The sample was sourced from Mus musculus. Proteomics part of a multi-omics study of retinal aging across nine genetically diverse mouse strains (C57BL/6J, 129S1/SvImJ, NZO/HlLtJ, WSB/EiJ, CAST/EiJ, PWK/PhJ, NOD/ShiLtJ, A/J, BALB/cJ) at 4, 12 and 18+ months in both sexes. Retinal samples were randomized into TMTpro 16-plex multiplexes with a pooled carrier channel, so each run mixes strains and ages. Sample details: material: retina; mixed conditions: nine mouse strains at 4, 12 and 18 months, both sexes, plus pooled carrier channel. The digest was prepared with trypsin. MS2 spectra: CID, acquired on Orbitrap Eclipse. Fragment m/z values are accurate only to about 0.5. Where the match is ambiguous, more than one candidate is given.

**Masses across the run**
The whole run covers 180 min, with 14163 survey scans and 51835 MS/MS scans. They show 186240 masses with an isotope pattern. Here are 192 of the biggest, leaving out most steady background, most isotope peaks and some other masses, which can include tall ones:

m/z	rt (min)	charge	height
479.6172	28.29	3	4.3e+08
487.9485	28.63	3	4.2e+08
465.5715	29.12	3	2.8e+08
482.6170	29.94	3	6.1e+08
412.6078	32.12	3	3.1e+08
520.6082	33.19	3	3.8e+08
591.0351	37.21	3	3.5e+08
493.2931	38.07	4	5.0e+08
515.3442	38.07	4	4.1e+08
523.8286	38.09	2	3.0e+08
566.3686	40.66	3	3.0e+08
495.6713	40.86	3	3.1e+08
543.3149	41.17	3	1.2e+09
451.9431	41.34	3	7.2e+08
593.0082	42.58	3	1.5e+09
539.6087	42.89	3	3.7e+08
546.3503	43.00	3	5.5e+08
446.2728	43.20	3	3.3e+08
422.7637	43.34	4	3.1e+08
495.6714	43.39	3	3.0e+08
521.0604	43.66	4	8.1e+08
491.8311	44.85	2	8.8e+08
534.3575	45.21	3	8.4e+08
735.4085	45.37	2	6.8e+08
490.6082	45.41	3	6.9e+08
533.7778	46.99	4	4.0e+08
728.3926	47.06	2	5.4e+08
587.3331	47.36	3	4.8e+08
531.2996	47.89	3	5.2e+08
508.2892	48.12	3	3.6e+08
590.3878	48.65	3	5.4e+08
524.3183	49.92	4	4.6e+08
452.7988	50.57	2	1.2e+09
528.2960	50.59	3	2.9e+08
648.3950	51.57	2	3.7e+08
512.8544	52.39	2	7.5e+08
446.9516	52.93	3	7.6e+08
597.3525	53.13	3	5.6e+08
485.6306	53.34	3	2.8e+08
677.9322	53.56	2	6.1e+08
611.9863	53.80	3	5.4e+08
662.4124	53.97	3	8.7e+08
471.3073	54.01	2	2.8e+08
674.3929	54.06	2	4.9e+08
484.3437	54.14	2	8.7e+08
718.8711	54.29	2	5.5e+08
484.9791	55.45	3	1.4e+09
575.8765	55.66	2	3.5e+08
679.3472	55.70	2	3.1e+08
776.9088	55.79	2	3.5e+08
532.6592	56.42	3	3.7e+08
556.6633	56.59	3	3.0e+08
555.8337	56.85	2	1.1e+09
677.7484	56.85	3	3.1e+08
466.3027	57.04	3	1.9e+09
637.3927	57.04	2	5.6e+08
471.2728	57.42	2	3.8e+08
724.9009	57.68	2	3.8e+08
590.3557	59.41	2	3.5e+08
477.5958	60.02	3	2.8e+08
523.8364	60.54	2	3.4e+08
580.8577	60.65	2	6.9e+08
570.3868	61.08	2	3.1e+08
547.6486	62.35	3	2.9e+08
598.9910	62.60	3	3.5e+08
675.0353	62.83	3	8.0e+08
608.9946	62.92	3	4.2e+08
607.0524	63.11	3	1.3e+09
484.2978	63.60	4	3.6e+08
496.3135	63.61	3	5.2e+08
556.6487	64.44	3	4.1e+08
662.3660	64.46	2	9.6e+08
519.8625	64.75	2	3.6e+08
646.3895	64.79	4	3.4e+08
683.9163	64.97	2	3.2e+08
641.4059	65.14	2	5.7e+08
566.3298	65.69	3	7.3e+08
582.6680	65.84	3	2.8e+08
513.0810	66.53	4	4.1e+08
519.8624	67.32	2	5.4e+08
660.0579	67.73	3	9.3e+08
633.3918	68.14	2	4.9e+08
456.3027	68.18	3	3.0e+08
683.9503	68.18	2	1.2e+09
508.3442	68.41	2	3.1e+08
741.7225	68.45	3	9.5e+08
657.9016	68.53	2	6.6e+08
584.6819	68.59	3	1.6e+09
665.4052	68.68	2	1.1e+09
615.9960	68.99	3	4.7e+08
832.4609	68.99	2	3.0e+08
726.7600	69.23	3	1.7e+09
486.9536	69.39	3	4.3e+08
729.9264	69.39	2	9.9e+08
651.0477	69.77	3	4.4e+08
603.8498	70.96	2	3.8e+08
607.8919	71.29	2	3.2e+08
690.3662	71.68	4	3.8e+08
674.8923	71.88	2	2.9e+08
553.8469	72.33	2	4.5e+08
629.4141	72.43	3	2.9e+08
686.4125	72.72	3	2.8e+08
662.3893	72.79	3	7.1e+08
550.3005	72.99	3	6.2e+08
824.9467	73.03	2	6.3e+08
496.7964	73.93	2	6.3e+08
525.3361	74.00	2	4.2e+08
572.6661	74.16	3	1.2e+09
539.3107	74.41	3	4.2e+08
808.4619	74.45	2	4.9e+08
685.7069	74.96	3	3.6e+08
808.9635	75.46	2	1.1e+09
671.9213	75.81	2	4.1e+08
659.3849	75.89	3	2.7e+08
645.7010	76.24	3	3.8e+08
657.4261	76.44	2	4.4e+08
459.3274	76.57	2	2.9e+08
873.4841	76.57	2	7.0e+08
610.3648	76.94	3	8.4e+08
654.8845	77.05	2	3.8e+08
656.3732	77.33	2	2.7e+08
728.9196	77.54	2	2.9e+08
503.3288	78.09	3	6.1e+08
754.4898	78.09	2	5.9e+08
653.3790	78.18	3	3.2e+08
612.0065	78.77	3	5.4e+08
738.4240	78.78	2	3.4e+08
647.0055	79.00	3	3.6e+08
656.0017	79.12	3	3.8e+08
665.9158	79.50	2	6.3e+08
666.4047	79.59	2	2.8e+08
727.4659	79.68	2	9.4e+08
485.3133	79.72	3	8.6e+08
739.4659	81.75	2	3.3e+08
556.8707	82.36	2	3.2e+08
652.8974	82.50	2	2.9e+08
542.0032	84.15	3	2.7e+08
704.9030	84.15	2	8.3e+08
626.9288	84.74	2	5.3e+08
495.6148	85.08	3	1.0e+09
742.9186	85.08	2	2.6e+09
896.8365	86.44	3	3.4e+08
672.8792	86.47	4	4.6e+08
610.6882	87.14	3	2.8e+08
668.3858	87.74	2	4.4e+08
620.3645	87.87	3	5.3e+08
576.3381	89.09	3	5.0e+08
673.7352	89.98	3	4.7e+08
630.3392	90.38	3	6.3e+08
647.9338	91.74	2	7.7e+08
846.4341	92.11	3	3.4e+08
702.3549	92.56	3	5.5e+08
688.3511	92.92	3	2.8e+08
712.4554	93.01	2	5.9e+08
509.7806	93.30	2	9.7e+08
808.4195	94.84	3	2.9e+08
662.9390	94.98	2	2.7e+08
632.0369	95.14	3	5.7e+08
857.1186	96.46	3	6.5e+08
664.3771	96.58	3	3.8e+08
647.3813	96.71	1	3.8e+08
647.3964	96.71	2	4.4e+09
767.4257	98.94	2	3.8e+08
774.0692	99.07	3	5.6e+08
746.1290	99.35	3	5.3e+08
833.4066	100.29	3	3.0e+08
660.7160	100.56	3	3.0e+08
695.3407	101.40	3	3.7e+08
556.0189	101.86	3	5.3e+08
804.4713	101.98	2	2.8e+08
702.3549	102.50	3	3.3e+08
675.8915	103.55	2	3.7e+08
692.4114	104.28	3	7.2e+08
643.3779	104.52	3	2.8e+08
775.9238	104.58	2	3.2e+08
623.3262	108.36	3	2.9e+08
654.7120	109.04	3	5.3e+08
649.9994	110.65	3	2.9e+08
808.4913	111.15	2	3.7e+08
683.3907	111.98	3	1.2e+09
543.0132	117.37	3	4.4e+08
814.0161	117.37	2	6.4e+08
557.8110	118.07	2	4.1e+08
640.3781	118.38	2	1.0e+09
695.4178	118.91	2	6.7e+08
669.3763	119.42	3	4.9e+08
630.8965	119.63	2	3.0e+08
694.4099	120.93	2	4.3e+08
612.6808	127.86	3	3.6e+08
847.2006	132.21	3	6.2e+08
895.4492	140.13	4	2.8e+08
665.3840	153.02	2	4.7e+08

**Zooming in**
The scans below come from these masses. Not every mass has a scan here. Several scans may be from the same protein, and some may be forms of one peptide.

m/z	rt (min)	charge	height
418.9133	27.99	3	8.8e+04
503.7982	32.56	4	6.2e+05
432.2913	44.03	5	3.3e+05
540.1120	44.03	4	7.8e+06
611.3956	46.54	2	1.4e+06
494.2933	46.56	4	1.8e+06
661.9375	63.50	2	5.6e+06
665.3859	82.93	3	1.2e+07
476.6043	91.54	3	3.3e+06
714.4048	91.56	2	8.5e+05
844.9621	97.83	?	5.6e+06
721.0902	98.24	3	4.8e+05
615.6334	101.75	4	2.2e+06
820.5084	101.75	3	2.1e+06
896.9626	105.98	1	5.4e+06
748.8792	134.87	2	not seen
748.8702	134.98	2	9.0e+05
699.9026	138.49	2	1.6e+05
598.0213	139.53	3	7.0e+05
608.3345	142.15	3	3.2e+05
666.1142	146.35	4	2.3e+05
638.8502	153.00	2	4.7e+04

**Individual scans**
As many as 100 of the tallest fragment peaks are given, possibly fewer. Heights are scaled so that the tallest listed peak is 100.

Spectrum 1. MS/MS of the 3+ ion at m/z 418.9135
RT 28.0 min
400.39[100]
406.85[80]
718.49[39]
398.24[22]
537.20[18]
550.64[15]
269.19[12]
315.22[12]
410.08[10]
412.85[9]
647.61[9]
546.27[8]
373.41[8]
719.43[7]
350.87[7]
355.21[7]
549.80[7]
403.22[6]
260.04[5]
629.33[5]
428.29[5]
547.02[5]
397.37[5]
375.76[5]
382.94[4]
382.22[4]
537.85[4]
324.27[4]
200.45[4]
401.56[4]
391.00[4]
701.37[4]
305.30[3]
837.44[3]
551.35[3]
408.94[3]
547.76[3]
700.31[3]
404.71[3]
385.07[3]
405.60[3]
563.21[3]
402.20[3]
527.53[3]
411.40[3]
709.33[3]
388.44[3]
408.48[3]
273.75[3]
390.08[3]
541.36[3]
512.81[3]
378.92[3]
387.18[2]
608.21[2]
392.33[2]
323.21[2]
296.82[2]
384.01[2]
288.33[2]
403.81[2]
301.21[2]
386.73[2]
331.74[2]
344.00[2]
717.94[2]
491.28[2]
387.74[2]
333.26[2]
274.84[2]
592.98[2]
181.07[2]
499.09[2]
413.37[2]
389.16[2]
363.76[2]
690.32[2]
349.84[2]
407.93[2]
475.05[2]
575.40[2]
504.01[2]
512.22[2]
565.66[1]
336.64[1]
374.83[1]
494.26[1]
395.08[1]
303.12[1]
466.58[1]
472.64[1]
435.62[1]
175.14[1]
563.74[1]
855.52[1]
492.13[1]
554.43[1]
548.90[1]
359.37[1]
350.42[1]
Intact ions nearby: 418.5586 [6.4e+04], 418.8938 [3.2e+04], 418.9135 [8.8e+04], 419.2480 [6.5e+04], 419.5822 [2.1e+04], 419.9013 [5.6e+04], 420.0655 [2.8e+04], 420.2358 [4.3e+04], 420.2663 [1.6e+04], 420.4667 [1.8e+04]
Annotated peaks: y4 400.39, y5 537.20, y5^2 269.19, y7 709.33, b2 546.27, b3 647.61, b4 718.49, precursor-H2O^3 412.85, y4 13C 401.56, b4 13C 719.43
Peptide call: (+304.21)-IQTAHPAGR
Confidence: very strong, 99%
Protein: FRY like transcription coactivator (Fryl, F8VQ05)

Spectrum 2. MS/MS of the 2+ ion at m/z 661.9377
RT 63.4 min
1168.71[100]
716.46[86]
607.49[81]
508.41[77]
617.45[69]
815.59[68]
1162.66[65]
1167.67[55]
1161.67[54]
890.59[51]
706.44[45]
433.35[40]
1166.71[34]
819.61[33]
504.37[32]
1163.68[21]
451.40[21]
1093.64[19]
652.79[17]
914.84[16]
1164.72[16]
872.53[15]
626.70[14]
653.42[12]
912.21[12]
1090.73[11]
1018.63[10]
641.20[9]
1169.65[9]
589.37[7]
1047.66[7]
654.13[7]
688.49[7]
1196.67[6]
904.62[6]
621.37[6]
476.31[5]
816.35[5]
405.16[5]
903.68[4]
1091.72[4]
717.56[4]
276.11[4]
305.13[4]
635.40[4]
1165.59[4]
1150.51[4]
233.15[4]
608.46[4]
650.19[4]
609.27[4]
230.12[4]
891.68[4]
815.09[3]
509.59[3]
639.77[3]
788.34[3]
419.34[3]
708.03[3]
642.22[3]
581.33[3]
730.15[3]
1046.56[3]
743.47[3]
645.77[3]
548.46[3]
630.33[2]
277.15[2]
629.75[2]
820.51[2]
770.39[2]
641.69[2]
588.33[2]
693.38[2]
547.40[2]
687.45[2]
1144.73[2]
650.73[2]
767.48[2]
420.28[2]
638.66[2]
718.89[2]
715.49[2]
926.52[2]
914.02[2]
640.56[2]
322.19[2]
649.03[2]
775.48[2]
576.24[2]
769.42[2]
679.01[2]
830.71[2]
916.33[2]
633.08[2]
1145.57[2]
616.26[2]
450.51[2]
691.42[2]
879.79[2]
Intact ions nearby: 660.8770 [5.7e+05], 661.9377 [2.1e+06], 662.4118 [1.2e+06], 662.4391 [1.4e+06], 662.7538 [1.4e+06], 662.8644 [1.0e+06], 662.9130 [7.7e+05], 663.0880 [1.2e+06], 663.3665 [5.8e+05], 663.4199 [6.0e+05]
Annotated peaks: y1 451.40, y2 508.41, y3 607.49, y4 706.44, y5 819.61, y6 890.59, b1 433.35, b2 504.37, b3 617.45, b4 716.46, b5 815.59, b6 872.53, a2 476.31, precursor-H2O^2 652.79, y2 13C 509.59, y3 13C 608.46, b4 13C 717.56, y5 13C 820.51, y6 13C 891.68
Peptide call: (+304.21)-QALVVGK(+304.21)
Confidence: very strong, 99%
Protein: Chronophin (Pdxp, P60487)

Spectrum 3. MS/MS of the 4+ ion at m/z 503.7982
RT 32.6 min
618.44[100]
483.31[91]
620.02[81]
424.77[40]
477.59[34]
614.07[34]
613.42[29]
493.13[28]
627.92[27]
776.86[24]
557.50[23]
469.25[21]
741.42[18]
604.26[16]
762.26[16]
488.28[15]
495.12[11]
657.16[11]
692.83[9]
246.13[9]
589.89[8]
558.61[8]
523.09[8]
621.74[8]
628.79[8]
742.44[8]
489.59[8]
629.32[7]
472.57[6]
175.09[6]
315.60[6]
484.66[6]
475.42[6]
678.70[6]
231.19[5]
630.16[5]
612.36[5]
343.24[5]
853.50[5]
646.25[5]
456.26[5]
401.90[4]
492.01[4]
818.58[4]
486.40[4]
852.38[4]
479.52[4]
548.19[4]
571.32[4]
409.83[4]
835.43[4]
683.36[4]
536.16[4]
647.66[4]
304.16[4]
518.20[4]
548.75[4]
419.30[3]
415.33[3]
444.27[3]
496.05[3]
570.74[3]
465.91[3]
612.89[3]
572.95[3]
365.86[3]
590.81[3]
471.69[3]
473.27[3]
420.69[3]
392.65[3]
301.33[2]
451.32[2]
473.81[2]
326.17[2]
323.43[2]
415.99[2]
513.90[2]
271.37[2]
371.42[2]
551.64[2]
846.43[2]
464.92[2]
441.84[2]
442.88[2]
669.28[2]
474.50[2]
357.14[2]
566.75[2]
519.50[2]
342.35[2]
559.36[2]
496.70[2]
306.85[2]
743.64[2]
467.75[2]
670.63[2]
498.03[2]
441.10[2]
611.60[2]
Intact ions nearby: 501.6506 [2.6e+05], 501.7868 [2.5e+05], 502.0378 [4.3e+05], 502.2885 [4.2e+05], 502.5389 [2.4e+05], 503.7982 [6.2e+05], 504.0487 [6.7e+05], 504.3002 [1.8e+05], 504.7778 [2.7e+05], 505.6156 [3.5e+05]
Annotated peaks: y1 175.09, y2 246.13, y3 343.24, y5 557.50, y7 741.42, y13^2 657.16, y14^2 692.83, y16^2 776.86, b8^2 523.09, b10^3 424.77, b15^3 589.89, y7 13C 742.44
Peptide call: (+304.21)-RPAAATATARPSTLPAR
Confidence: very strong, 99%
Protein: Microtubule-associated protein 4 (Map4, P27546)

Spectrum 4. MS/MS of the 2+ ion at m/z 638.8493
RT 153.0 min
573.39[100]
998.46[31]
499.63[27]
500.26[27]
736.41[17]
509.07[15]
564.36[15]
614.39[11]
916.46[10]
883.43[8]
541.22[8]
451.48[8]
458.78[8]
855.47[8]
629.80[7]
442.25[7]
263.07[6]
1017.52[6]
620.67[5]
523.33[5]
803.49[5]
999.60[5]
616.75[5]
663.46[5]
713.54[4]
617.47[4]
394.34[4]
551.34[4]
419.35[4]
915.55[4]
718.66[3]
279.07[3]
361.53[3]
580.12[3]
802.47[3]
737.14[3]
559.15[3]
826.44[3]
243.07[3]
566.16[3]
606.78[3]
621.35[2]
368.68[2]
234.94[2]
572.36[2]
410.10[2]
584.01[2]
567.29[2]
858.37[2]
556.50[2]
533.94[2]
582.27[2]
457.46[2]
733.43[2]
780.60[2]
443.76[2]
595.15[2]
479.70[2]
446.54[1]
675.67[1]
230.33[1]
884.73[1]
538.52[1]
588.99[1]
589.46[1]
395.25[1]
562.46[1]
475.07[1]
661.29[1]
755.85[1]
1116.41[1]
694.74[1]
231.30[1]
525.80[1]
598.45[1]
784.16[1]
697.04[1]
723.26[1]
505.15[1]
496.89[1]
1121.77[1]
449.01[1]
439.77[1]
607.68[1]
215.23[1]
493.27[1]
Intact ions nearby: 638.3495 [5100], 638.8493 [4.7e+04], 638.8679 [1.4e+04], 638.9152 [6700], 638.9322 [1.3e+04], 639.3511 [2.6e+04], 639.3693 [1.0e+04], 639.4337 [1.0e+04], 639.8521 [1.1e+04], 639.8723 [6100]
Annotated peaks: y2 279.07, y3 394.34, y4 541.22, b1 419.35, b2 566.16, b4 736.41, b5 883.43, b6 998.46, y4-H2O 523.33, a5 855.47, precursor-H2O^2 629.80, y3 13C 395.25, b6 13C 999.60
Peptide call: (+304.21)-NFGLFDFL
Confidence: strong, 95%
Protein: Dishevelled segment polarity protein 3 (Dvl3, E9Q967)

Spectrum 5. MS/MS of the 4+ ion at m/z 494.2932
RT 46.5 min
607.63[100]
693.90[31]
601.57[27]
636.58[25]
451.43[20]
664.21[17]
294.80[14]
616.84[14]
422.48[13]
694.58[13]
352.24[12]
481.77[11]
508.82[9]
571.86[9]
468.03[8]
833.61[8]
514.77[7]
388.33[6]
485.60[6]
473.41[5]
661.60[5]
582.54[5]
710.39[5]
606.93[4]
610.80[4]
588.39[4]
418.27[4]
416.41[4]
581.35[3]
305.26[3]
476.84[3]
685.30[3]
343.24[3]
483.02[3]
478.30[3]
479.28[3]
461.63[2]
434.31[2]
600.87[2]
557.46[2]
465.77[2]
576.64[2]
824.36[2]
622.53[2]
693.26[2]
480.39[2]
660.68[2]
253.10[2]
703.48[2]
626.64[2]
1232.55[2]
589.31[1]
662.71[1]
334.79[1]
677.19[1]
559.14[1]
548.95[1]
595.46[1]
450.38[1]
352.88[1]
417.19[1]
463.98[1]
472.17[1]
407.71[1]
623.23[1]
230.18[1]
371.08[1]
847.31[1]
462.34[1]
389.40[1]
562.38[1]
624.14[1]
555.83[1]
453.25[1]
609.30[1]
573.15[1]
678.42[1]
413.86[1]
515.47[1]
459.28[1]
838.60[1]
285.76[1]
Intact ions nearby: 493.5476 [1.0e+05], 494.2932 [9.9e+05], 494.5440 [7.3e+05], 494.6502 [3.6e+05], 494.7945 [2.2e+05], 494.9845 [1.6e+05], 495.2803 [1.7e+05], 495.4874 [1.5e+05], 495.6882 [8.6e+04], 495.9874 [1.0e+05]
Annotated peaks: y1 451.43, y2 588.39, y2^2 294.80, y3^2 352.24, y5^3 422.48, b1 418.27, b2 581.35, b3 710.39, b4^2 571.86, b5^2 636.58, b6^2 693.90, b7^3 508.82, y1-NH3 434.31, y2 13C 589.31
Peptide call: (+304.21)-LYEK(+304.21)EDHK(+304.21)
Confidence: very strong, 99%
Protein: Gamma-crystallin C (Crygc, Q61597)

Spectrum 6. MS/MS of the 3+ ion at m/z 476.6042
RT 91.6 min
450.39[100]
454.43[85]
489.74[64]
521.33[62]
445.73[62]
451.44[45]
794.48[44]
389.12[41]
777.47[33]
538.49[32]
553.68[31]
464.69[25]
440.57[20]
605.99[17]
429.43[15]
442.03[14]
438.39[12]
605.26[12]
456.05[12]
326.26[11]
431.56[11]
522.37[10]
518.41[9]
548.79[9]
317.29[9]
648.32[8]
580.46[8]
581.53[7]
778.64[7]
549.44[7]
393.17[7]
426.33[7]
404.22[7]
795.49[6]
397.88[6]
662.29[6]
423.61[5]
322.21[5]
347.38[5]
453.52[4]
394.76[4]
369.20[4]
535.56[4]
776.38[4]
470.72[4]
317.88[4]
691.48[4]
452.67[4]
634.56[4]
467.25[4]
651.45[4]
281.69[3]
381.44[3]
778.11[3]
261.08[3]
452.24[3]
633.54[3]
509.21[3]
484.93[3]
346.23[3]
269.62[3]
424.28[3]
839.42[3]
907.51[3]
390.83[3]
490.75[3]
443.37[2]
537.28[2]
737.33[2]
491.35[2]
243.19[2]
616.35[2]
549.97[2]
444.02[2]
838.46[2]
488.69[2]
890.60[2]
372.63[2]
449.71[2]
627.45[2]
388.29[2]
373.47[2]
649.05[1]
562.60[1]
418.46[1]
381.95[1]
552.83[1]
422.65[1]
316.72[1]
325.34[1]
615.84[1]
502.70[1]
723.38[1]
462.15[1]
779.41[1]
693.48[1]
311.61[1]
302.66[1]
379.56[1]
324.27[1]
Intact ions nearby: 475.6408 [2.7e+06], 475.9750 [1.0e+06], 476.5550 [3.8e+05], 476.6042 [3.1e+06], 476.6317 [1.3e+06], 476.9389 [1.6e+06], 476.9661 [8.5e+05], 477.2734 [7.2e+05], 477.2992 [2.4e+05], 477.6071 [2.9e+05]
Annotated peaks: y2 322.21, y3 393.17, y4 450.39, y5 521.33, y6 634.56, y6^2 317.88, y7 691.48, y9^2 438.39, b5 794.48, b6 907.51, b6^2 454.43, b7^2 489.74, b8^2 518.41, y9-H2O^2 429.43, b9^2 or b2 553.68, y5 13C 522.37, b5 13C 795.49
Peptide call: (+304.21)-FTPSGIAGAFR
Confidence: very strong, 99%
Protein: ATP synthase F(0) complex subunit f, mitochondrial (Atp5mf, P56135)

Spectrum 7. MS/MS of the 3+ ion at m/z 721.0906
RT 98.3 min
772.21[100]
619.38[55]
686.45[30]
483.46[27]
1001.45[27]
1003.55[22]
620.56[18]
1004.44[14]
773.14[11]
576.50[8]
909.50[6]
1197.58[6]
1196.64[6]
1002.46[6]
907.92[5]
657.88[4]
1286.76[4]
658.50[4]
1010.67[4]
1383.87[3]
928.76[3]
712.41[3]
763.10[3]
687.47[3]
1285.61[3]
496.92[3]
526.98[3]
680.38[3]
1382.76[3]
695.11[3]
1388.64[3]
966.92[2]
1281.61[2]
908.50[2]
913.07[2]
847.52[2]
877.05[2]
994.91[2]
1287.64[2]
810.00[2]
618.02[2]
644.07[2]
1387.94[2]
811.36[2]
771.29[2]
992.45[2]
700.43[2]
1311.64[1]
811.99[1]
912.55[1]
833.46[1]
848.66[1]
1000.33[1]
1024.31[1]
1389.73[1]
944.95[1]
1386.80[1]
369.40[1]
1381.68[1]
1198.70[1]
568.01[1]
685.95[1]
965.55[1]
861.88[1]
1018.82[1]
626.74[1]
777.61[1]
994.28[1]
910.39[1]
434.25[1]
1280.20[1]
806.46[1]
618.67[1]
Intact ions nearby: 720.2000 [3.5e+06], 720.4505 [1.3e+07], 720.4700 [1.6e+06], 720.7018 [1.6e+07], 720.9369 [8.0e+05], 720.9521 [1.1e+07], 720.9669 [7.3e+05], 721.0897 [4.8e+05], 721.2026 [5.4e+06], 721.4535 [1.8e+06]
Annotated peaks: y5 619.38, y7 847.52, y8 1010.67, y10 1196.64, b3^2 483.46, b4^2 526.98, b5^2 576.50, b6^2 657.88, b8^2 772.21, b10^2 877.05, y8-H2O^2 496.92, b8-H2O^2 763.10, y5 13C 620.56, y7 13C 848.66
Peptide call: (+304.21)-K(+304.21)LDSVYLDPLAYR
Confidence: very strong, 99%
Protein: Gasdermin-E (Gsdme, Q9Z2D3)

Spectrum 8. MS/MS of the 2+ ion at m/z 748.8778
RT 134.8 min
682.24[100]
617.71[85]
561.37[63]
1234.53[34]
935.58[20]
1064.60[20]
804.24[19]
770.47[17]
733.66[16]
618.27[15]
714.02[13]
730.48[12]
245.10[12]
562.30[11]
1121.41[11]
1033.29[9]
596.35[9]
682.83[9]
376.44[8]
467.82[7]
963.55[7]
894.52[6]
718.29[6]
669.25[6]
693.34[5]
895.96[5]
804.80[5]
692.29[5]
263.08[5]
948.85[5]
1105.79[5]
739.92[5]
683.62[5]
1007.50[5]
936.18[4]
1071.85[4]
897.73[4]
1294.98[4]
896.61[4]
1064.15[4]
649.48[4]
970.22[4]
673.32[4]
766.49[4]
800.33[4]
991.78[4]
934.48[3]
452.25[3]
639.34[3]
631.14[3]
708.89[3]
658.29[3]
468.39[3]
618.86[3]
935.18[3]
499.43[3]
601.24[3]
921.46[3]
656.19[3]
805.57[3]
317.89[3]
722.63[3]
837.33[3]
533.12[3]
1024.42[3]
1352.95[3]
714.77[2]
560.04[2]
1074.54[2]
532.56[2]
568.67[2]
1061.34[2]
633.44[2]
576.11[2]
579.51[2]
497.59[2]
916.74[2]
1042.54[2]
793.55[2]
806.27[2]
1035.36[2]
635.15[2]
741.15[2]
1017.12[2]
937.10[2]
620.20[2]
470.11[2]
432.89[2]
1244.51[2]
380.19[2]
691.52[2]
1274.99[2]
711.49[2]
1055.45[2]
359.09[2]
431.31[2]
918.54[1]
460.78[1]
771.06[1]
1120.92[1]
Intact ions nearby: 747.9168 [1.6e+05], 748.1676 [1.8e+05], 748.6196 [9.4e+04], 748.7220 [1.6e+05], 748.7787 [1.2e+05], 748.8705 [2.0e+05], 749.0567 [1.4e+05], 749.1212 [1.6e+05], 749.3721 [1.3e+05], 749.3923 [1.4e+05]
Annotated peaks: y2 263.08, y6 693.34, y8 921.46, b5 804.24, b6 935.58, b7 1064.60, b8 1121.41, b9 1234.53, y2-H2O 245.10, b4-H2O 673.32
Peptide call: (+304.21)-SIADLMEGLED
Confidence: very strong, 99%
Protein: Chronophin (Pdxp, P60487)

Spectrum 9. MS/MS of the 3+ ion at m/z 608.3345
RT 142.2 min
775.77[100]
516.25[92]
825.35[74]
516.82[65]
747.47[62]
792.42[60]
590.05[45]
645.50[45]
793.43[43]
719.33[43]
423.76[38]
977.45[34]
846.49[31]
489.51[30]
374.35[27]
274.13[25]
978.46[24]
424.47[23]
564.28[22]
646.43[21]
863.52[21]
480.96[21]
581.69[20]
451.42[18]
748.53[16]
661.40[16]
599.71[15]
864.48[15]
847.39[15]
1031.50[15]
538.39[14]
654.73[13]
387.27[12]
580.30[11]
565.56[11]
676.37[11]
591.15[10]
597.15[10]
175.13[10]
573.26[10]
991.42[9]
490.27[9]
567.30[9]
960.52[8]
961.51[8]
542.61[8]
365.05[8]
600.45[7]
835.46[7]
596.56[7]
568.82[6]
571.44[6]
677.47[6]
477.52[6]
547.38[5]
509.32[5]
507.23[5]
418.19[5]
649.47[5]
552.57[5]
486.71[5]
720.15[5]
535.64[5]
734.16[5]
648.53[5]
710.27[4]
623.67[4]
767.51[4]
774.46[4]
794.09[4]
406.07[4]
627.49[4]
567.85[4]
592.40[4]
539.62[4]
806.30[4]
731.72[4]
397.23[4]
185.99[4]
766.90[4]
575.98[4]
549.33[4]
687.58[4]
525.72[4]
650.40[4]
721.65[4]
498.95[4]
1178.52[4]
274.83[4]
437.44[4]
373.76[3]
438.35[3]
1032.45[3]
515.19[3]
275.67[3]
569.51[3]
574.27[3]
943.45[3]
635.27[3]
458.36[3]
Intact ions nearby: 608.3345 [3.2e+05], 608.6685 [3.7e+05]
Annotated peaks: y1 175.13, y2 274.13, y3 387.27, y5 645.50, y6 792.42, y7 863.52, y8 977.45, y8^2 489.51, b1 418.19, b2 547.38, b3 676.37, b4 747.47, b4^2 374.35, b5 846.49, b6 960.52, b6^2 480.96, b7 1031.50, b8 1178.52, b8^2 590.05, b9^2 654.73, b10^2 719.33, b11^2 775.77, b12^2 825.35, y4 or b7^2 516.25, y5 13C 646.43, b3 13C 677.47, b4 13C 748.53, b5 13C 847.39, y7 13C 864.48, y8 13C 978.46, b7 13C 1032.45
Peptide call: (+304.21)-IEEAVNAFEELVR
Confidence: very strong, 99%
Protein: Aspartyl/asparaginyl beta-hydroxylase (Asph, Q8BSY0)

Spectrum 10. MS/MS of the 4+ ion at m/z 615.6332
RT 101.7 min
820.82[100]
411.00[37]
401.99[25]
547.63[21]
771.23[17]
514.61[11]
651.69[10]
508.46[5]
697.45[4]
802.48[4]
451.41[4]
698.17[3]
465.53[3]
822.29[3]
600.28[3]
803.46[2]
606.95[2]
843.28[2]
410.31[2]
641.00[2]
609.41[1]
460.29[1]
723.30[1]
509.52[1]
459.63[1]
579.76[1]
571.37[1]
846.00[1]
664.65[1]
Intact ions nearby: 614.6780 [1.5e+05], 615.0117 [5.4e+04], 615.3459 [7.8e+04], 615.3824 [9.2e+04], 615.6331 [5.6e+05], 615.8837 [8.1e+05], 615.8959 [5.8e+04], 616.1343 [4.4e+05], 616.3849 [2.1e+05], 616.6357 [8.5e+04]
Annotated peaks: y1 451.41, y2 508.46, y5^2 411.00, b7^2 697.45, b8^2 771.23, b9^2 820.82, y5-H2O 802.48, y2 13C 509.52
Peptide call: (+304.21)-K(+304.21)LTLDTIFVPNTGK(+304.21)
Confidence: very strong, 99%
Protein: Non-selective voltage-gated ion channel VDAC3 (Vdac3, Q60931)

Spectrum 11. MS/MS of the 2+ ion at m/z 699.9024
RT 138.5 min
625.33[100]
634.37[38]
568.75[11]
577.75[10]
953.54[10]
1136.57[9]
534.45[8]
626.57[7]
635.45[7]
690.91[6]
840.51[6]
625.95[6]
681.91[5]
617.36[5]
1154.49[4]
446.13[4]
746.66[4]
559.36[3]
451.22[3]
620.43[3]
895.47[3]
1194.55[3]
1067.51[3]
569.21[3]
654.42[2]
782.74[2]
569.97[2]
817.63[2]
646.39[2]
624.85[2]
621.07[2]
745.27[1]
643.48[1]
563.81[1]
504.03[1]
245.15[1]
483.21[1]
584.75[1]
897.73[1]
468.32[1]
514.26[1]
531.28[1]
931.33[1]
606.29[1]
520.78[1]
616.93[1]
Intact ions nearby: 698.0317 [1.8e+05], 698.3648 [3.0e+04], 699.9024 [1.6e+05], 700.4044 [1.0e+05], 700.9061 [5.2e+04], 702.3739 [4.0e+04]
Annotated peaks: y2 245.15, y5 446.13, y6 559.36, b1 468.32, b3 654.42, b4 840.51, b5 953.54, b7 1067.51, b8 1154.49, b8-H2O 1136.57, precursor-H2O^2 690.91
Peptide call: (+304.21)-YSVWIGGSIL
Confidence: very strong, 99%
Protein: Actin, cytoplasmic 2 (Actg1, P63260) (or a close relative)

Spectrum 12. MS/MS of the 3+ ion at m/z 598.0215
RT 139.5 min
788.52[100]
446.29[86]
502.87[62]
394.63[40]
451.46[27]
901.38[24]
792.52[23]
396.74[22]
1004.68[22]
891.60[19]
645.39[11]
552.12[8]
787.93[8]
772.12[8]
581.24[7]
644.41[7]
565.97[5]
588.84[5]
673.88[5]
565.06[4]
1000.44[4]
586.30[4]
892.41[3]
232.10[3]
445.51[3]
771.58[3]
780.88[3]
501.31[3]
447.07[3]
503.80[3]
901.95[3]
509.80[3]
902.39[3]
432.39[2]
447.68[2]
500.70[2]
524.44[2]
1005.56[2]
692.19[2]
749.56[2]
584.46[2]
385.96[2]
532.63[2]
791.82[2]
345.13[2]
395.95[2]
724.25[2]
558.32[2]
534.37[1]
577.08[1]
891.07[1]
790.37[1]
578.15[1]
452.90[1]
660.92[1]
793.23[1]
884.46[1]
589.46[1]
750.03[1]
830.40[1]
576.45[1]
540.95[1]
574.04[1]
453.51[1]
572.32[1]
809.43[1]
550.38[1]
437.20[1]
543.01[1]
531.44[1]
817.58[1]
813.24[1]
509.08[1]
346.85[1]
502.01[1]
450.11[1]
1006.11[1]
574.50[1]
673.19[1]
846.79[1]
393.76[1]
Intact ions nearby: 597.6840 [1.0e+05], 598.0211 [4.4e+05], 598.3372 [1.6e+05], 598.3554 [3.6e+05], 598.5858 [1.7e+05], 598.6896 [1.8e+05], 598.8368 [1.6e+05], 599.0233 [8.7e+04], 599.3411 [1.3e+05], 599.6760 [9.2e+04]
Annotated peaks: y2 232.10, y4 446.29, y7 788.52, y7^2 394.63, y8 901.38, y8^2 451.46, y9 1000.44, y9^2 500.70, b3 645.39, b4 792.52, b4^2 396.74, b5 891.60, b6 1004.68, b6^2 502.87, b9^2 673.88, b11^2 780.88, b11-H2O^2 772.12, b5 13C 892.41, b6 13C 1005.56
Peptide call: (+304.21)-LLNFVLPNMTLGR
Confidence: very strong, 99%
Protein: Monoglyceride lipase (Mgll, O35678)

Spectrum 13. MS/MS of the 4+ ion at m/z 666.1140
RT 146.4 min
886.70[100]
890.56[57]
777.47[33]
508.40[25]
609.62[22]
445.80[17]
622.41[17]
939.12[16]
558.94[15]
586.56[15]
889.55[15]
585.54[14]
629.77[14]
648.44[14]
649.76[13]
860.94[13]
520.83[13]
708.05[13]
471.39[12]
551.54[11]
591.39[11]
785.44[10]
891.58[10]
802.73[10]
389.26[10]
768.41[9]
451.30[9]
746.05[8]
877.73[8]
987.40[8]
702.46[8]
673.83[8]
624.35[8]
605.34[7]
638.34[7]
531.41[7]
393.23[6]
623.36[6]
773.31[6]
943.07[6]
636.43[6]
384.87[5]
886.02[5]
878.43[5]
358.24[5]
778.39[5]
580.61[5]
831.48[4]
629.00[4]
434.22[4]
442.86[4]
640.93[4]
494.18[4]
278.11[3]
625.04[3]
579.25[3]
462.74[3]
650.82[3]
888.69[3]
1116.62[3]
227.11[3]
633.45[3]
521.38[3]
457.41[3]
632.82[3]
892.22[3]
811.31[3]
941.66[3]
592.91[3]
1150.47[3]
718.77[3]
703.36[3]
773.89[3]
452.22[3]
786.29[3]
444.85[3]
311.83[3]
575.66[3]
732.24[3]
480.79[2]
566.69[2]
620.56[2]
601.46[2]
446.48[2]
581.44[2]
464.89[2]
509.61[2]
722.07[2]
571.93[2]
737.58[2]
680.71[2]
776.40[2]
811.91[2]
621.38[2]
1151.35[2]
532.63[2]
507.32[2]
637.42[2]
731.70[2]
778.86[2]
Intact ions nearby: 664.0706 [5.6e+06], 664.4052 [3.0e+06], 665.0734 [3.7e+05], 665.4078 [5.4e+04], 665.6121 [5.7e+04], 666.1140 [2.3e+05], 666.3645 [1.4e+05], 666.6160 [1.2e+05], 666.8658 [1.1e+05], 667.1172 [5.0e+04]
Annotated peaks: y1 451.30, y2 508.40, y3 622.41, y4 785.44, y6^2 471.39, y7^2 520.83, y8^2 586.56, y9^2 629.77, y11^2 708.05, y14^2 886.70, y15^2 943.07, b4 777.47, b4^2 389.26, b5 890.56, b5^2 445.80, b7 1116.62, b7^2 558.94, b9^2 673.83, b10^2 702.46, b11^2 746.05, b13^2 860.94, b14^2 889.55, b15^2 939.12, y3-NH3 605.34, y4-NH3 768.41, a3 636.43, y1 13C 452.22, y3 13C 623.36, b4 13C 778.39, y4 13C 786.29, b5 13C 891.58
Peptide call: (+304.21)-DMIILPEMVGSMVGVYNGK(+304.21)
Confidence: very strong, 99%
Protein: Small ribosomal subunit protein uS19 (Rps15, P62843)

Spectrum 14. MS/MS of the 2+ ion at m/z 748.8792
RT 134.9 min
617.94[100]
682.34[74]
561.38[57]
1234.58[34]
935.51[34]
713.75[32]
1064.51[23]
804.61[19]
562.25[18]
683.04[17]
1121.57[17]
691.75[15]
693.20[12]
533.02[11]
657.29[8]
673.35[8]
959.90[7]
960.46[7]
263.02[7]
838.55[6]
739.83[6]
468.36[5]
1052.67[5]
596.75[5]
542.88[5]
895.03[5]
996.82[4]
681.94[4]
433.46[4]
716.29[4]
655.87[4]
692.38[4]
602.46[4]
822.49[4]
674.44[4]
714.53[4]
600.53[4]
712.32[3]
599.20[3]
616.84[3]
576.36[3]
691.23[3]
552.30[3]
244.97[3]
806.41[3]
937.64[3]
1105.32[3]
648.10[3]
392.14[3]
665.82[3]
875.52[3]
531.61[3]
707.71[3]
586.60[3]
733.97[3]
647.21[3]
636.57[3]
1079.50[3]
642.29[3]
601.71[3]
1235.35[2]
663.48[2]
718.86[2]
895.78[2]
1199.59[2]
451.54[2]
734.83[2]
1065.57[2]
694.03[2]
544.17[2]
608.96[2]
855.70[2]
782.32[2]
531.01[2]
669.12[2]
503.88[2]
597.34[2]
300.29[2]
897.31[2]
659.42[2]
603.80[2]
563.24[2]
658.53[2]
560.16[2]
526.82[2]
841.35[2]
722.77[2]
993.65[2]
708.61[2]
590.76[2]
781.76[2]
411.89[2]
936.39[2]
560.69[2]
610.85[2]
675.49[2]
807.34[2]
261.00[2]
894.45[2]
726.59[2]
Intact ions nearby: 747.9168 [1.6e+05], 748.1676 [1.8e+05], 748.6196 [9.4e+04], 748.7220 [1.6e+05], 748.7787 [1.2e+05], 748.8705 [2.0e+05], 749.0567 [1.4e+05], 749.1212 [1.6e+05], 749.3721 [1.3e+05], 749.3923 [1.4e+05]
Same precursor as scan 8 and at about the same time. The peaks in common include that scan's b5, b6, b7, b8, b9, y2 and y6.
Annotated peaks: y2 263.02, y6 693.20, y7 806.41, b1 392.14, b3 576.36, b5 804.61, b6 935.51, b7 1064.51, b8 1121.57, b9 1234.58, y5-H2O 544.17, b4-H2O 673.35, a4 663.48, b4-H2O 13C 674.44, y6 13C 694.03, y7 13C 807.34, b6 13C 936.39, b7 13C 1065.57
Peptide call: (+304.21)-SIADLMEGLED
Confidence: very strong, 99%
Protein: Chronophin (Pdxp, P60487)

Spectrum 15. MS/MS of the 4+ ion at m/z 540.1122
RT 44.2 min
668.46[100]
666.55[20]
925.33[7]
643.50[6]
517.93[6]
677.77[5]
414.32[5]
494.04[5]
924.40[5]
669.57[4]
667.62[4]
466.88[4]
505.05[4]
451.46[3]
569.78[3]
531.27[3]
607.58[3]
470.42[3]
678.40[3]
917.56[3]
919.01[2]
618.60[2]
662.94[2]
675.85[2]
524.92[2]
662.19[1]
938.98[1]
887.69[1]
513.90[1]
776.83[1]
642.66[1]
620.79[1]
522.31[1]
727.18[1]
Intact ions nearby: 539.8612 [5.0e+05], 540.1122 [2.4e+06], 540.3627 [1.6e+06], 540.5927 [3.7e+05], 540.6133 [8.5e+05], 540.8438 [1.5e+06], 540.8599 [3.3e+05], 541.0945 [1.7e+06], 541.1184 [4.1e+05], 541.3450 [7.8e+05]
Annotated peaks: y1 451.46, y3 607.58, y4 678.40, y7 917.56, y8-H2O^2 666.55
Peptide call: (+304.21)-AK(+304.21)K(+304.21)PAAAGVK(+304.21)
Confidence: very strong, 98%
Protein: Histone H1.5 (H1-5, P43276)

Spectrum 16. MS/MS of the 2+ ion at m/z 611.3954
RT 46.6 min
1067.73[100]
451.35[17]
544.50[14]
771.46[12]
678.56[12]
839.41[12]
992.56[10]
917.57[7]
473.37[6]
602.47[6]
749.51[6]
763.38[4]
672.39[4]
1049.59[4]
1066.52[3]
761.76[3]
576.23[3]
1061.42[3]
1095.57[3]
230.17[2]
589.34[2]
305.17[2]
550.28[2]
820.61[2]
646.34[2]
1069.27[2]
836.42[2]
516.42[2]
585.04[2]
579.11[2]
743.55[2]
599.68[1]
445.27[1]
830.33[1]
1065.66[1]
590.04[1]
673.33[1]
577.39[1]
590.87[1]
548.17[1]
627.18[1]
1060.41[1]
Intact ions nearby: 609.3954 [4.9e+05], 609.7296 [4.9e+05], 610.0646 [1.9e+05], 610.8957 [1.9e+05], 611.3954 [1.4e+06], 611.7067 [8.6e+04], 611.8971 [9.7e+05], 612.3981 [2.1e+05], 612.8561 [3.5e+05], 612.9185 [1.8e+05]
Annotated peaks: y1 451.35, y2 550.28, y4 678.56, y5 749.51, y6 820.61, b2 473.37, b3 544.50, b5 672.39, b6 771.46, y3-H2O 589.34, a3 516.42, precursor-H2O^2 602.47, b5 13C 673.33
Peptide call: (+304.21)-PAAAGVK(+304.21)
Confidence: very strong, 98%
Protein: Histone H1.5 (H1-5, P43276)

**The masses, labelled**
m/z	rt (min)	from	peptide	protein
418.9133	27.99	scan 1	(+304.21)-IQTAHPAGR	Fryl
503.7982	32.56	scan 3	(+304.21)-RPAAATATARPSTLPAR	Map4
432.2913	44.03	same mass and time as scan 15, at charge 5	(+304.21)-AK(+304.21)K(+304.21)PAAAGVK(+304.21)	H1-5
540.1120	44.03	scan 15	(+304.21)-AK(+304.21)K(+304.21)PAAAGVK(+304.21)	H1-5
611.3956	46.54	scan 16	(+304.21)-PAAAGVK(+304.21)	H1-5
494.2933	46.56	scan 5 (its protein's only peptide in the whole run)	(+304.21)-LYEK(+304.21)EDHK(+304.21)	Crygc (rests on one peptide)
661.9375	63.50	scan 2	(+304.21)-QALVVGK(+304.21)	Pdxp
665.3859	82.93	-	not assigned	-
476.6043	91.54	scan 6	(+304.21)-FTPSGIAGAFR	Atp5mf
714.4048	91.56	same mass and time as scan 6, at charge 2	(+304.21)-FTPSGIAGAFR	Atp5mf
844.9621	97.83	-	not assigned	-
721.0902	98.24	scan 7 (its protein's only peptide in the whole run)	(+304.21)-K(+304.21)LDSVYLDPLAYR	Gsdme (rests on one peptide)
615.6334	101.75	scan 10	(+304.21)-K(+304.21)LTLDTIFVPNTGK(+304.21)	Vdac3
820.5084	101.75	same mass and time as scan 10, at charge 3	(+304.21)-K(+304.21)LTLDTIFVPNTGK(+304.21)	Vdac3
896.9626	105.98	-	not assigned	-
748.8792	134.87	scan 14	(+304.21)-SIADLMEGLED	Pdxp
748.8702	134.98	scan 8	(+304.21)-SIADLMEGLED	Pdxp
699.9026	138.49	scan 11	(+304.21)-YSVWIGGSIL	Actg1 (or a close relative)
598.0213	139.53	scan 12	(+304.21)-LLNFVLPNMTLGR	Mgll
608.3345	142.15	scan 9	(+304.21)-IEEAVNAFEELVR	Asph
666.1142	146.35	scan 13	(+304.21)-DMIILPEMVGSMVGVYNGK(+304.21)	Rps15
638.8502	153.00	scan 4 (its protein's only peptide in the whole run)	(+304.21)-NFGLFDFL	Dvl3 (rests on one peptide)

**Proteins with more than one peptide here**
- Scans 2, 8 and 14: 2 peptides of Chronophin (Pdxp, P60487). These scans cover residues 203-209 and 282-292 of its 292 residues.
- Scans 15 and 16: 2 peptides of Histone H1.5 (H1-5, P43276). These scans cover residues 156-165 of its 223 residues.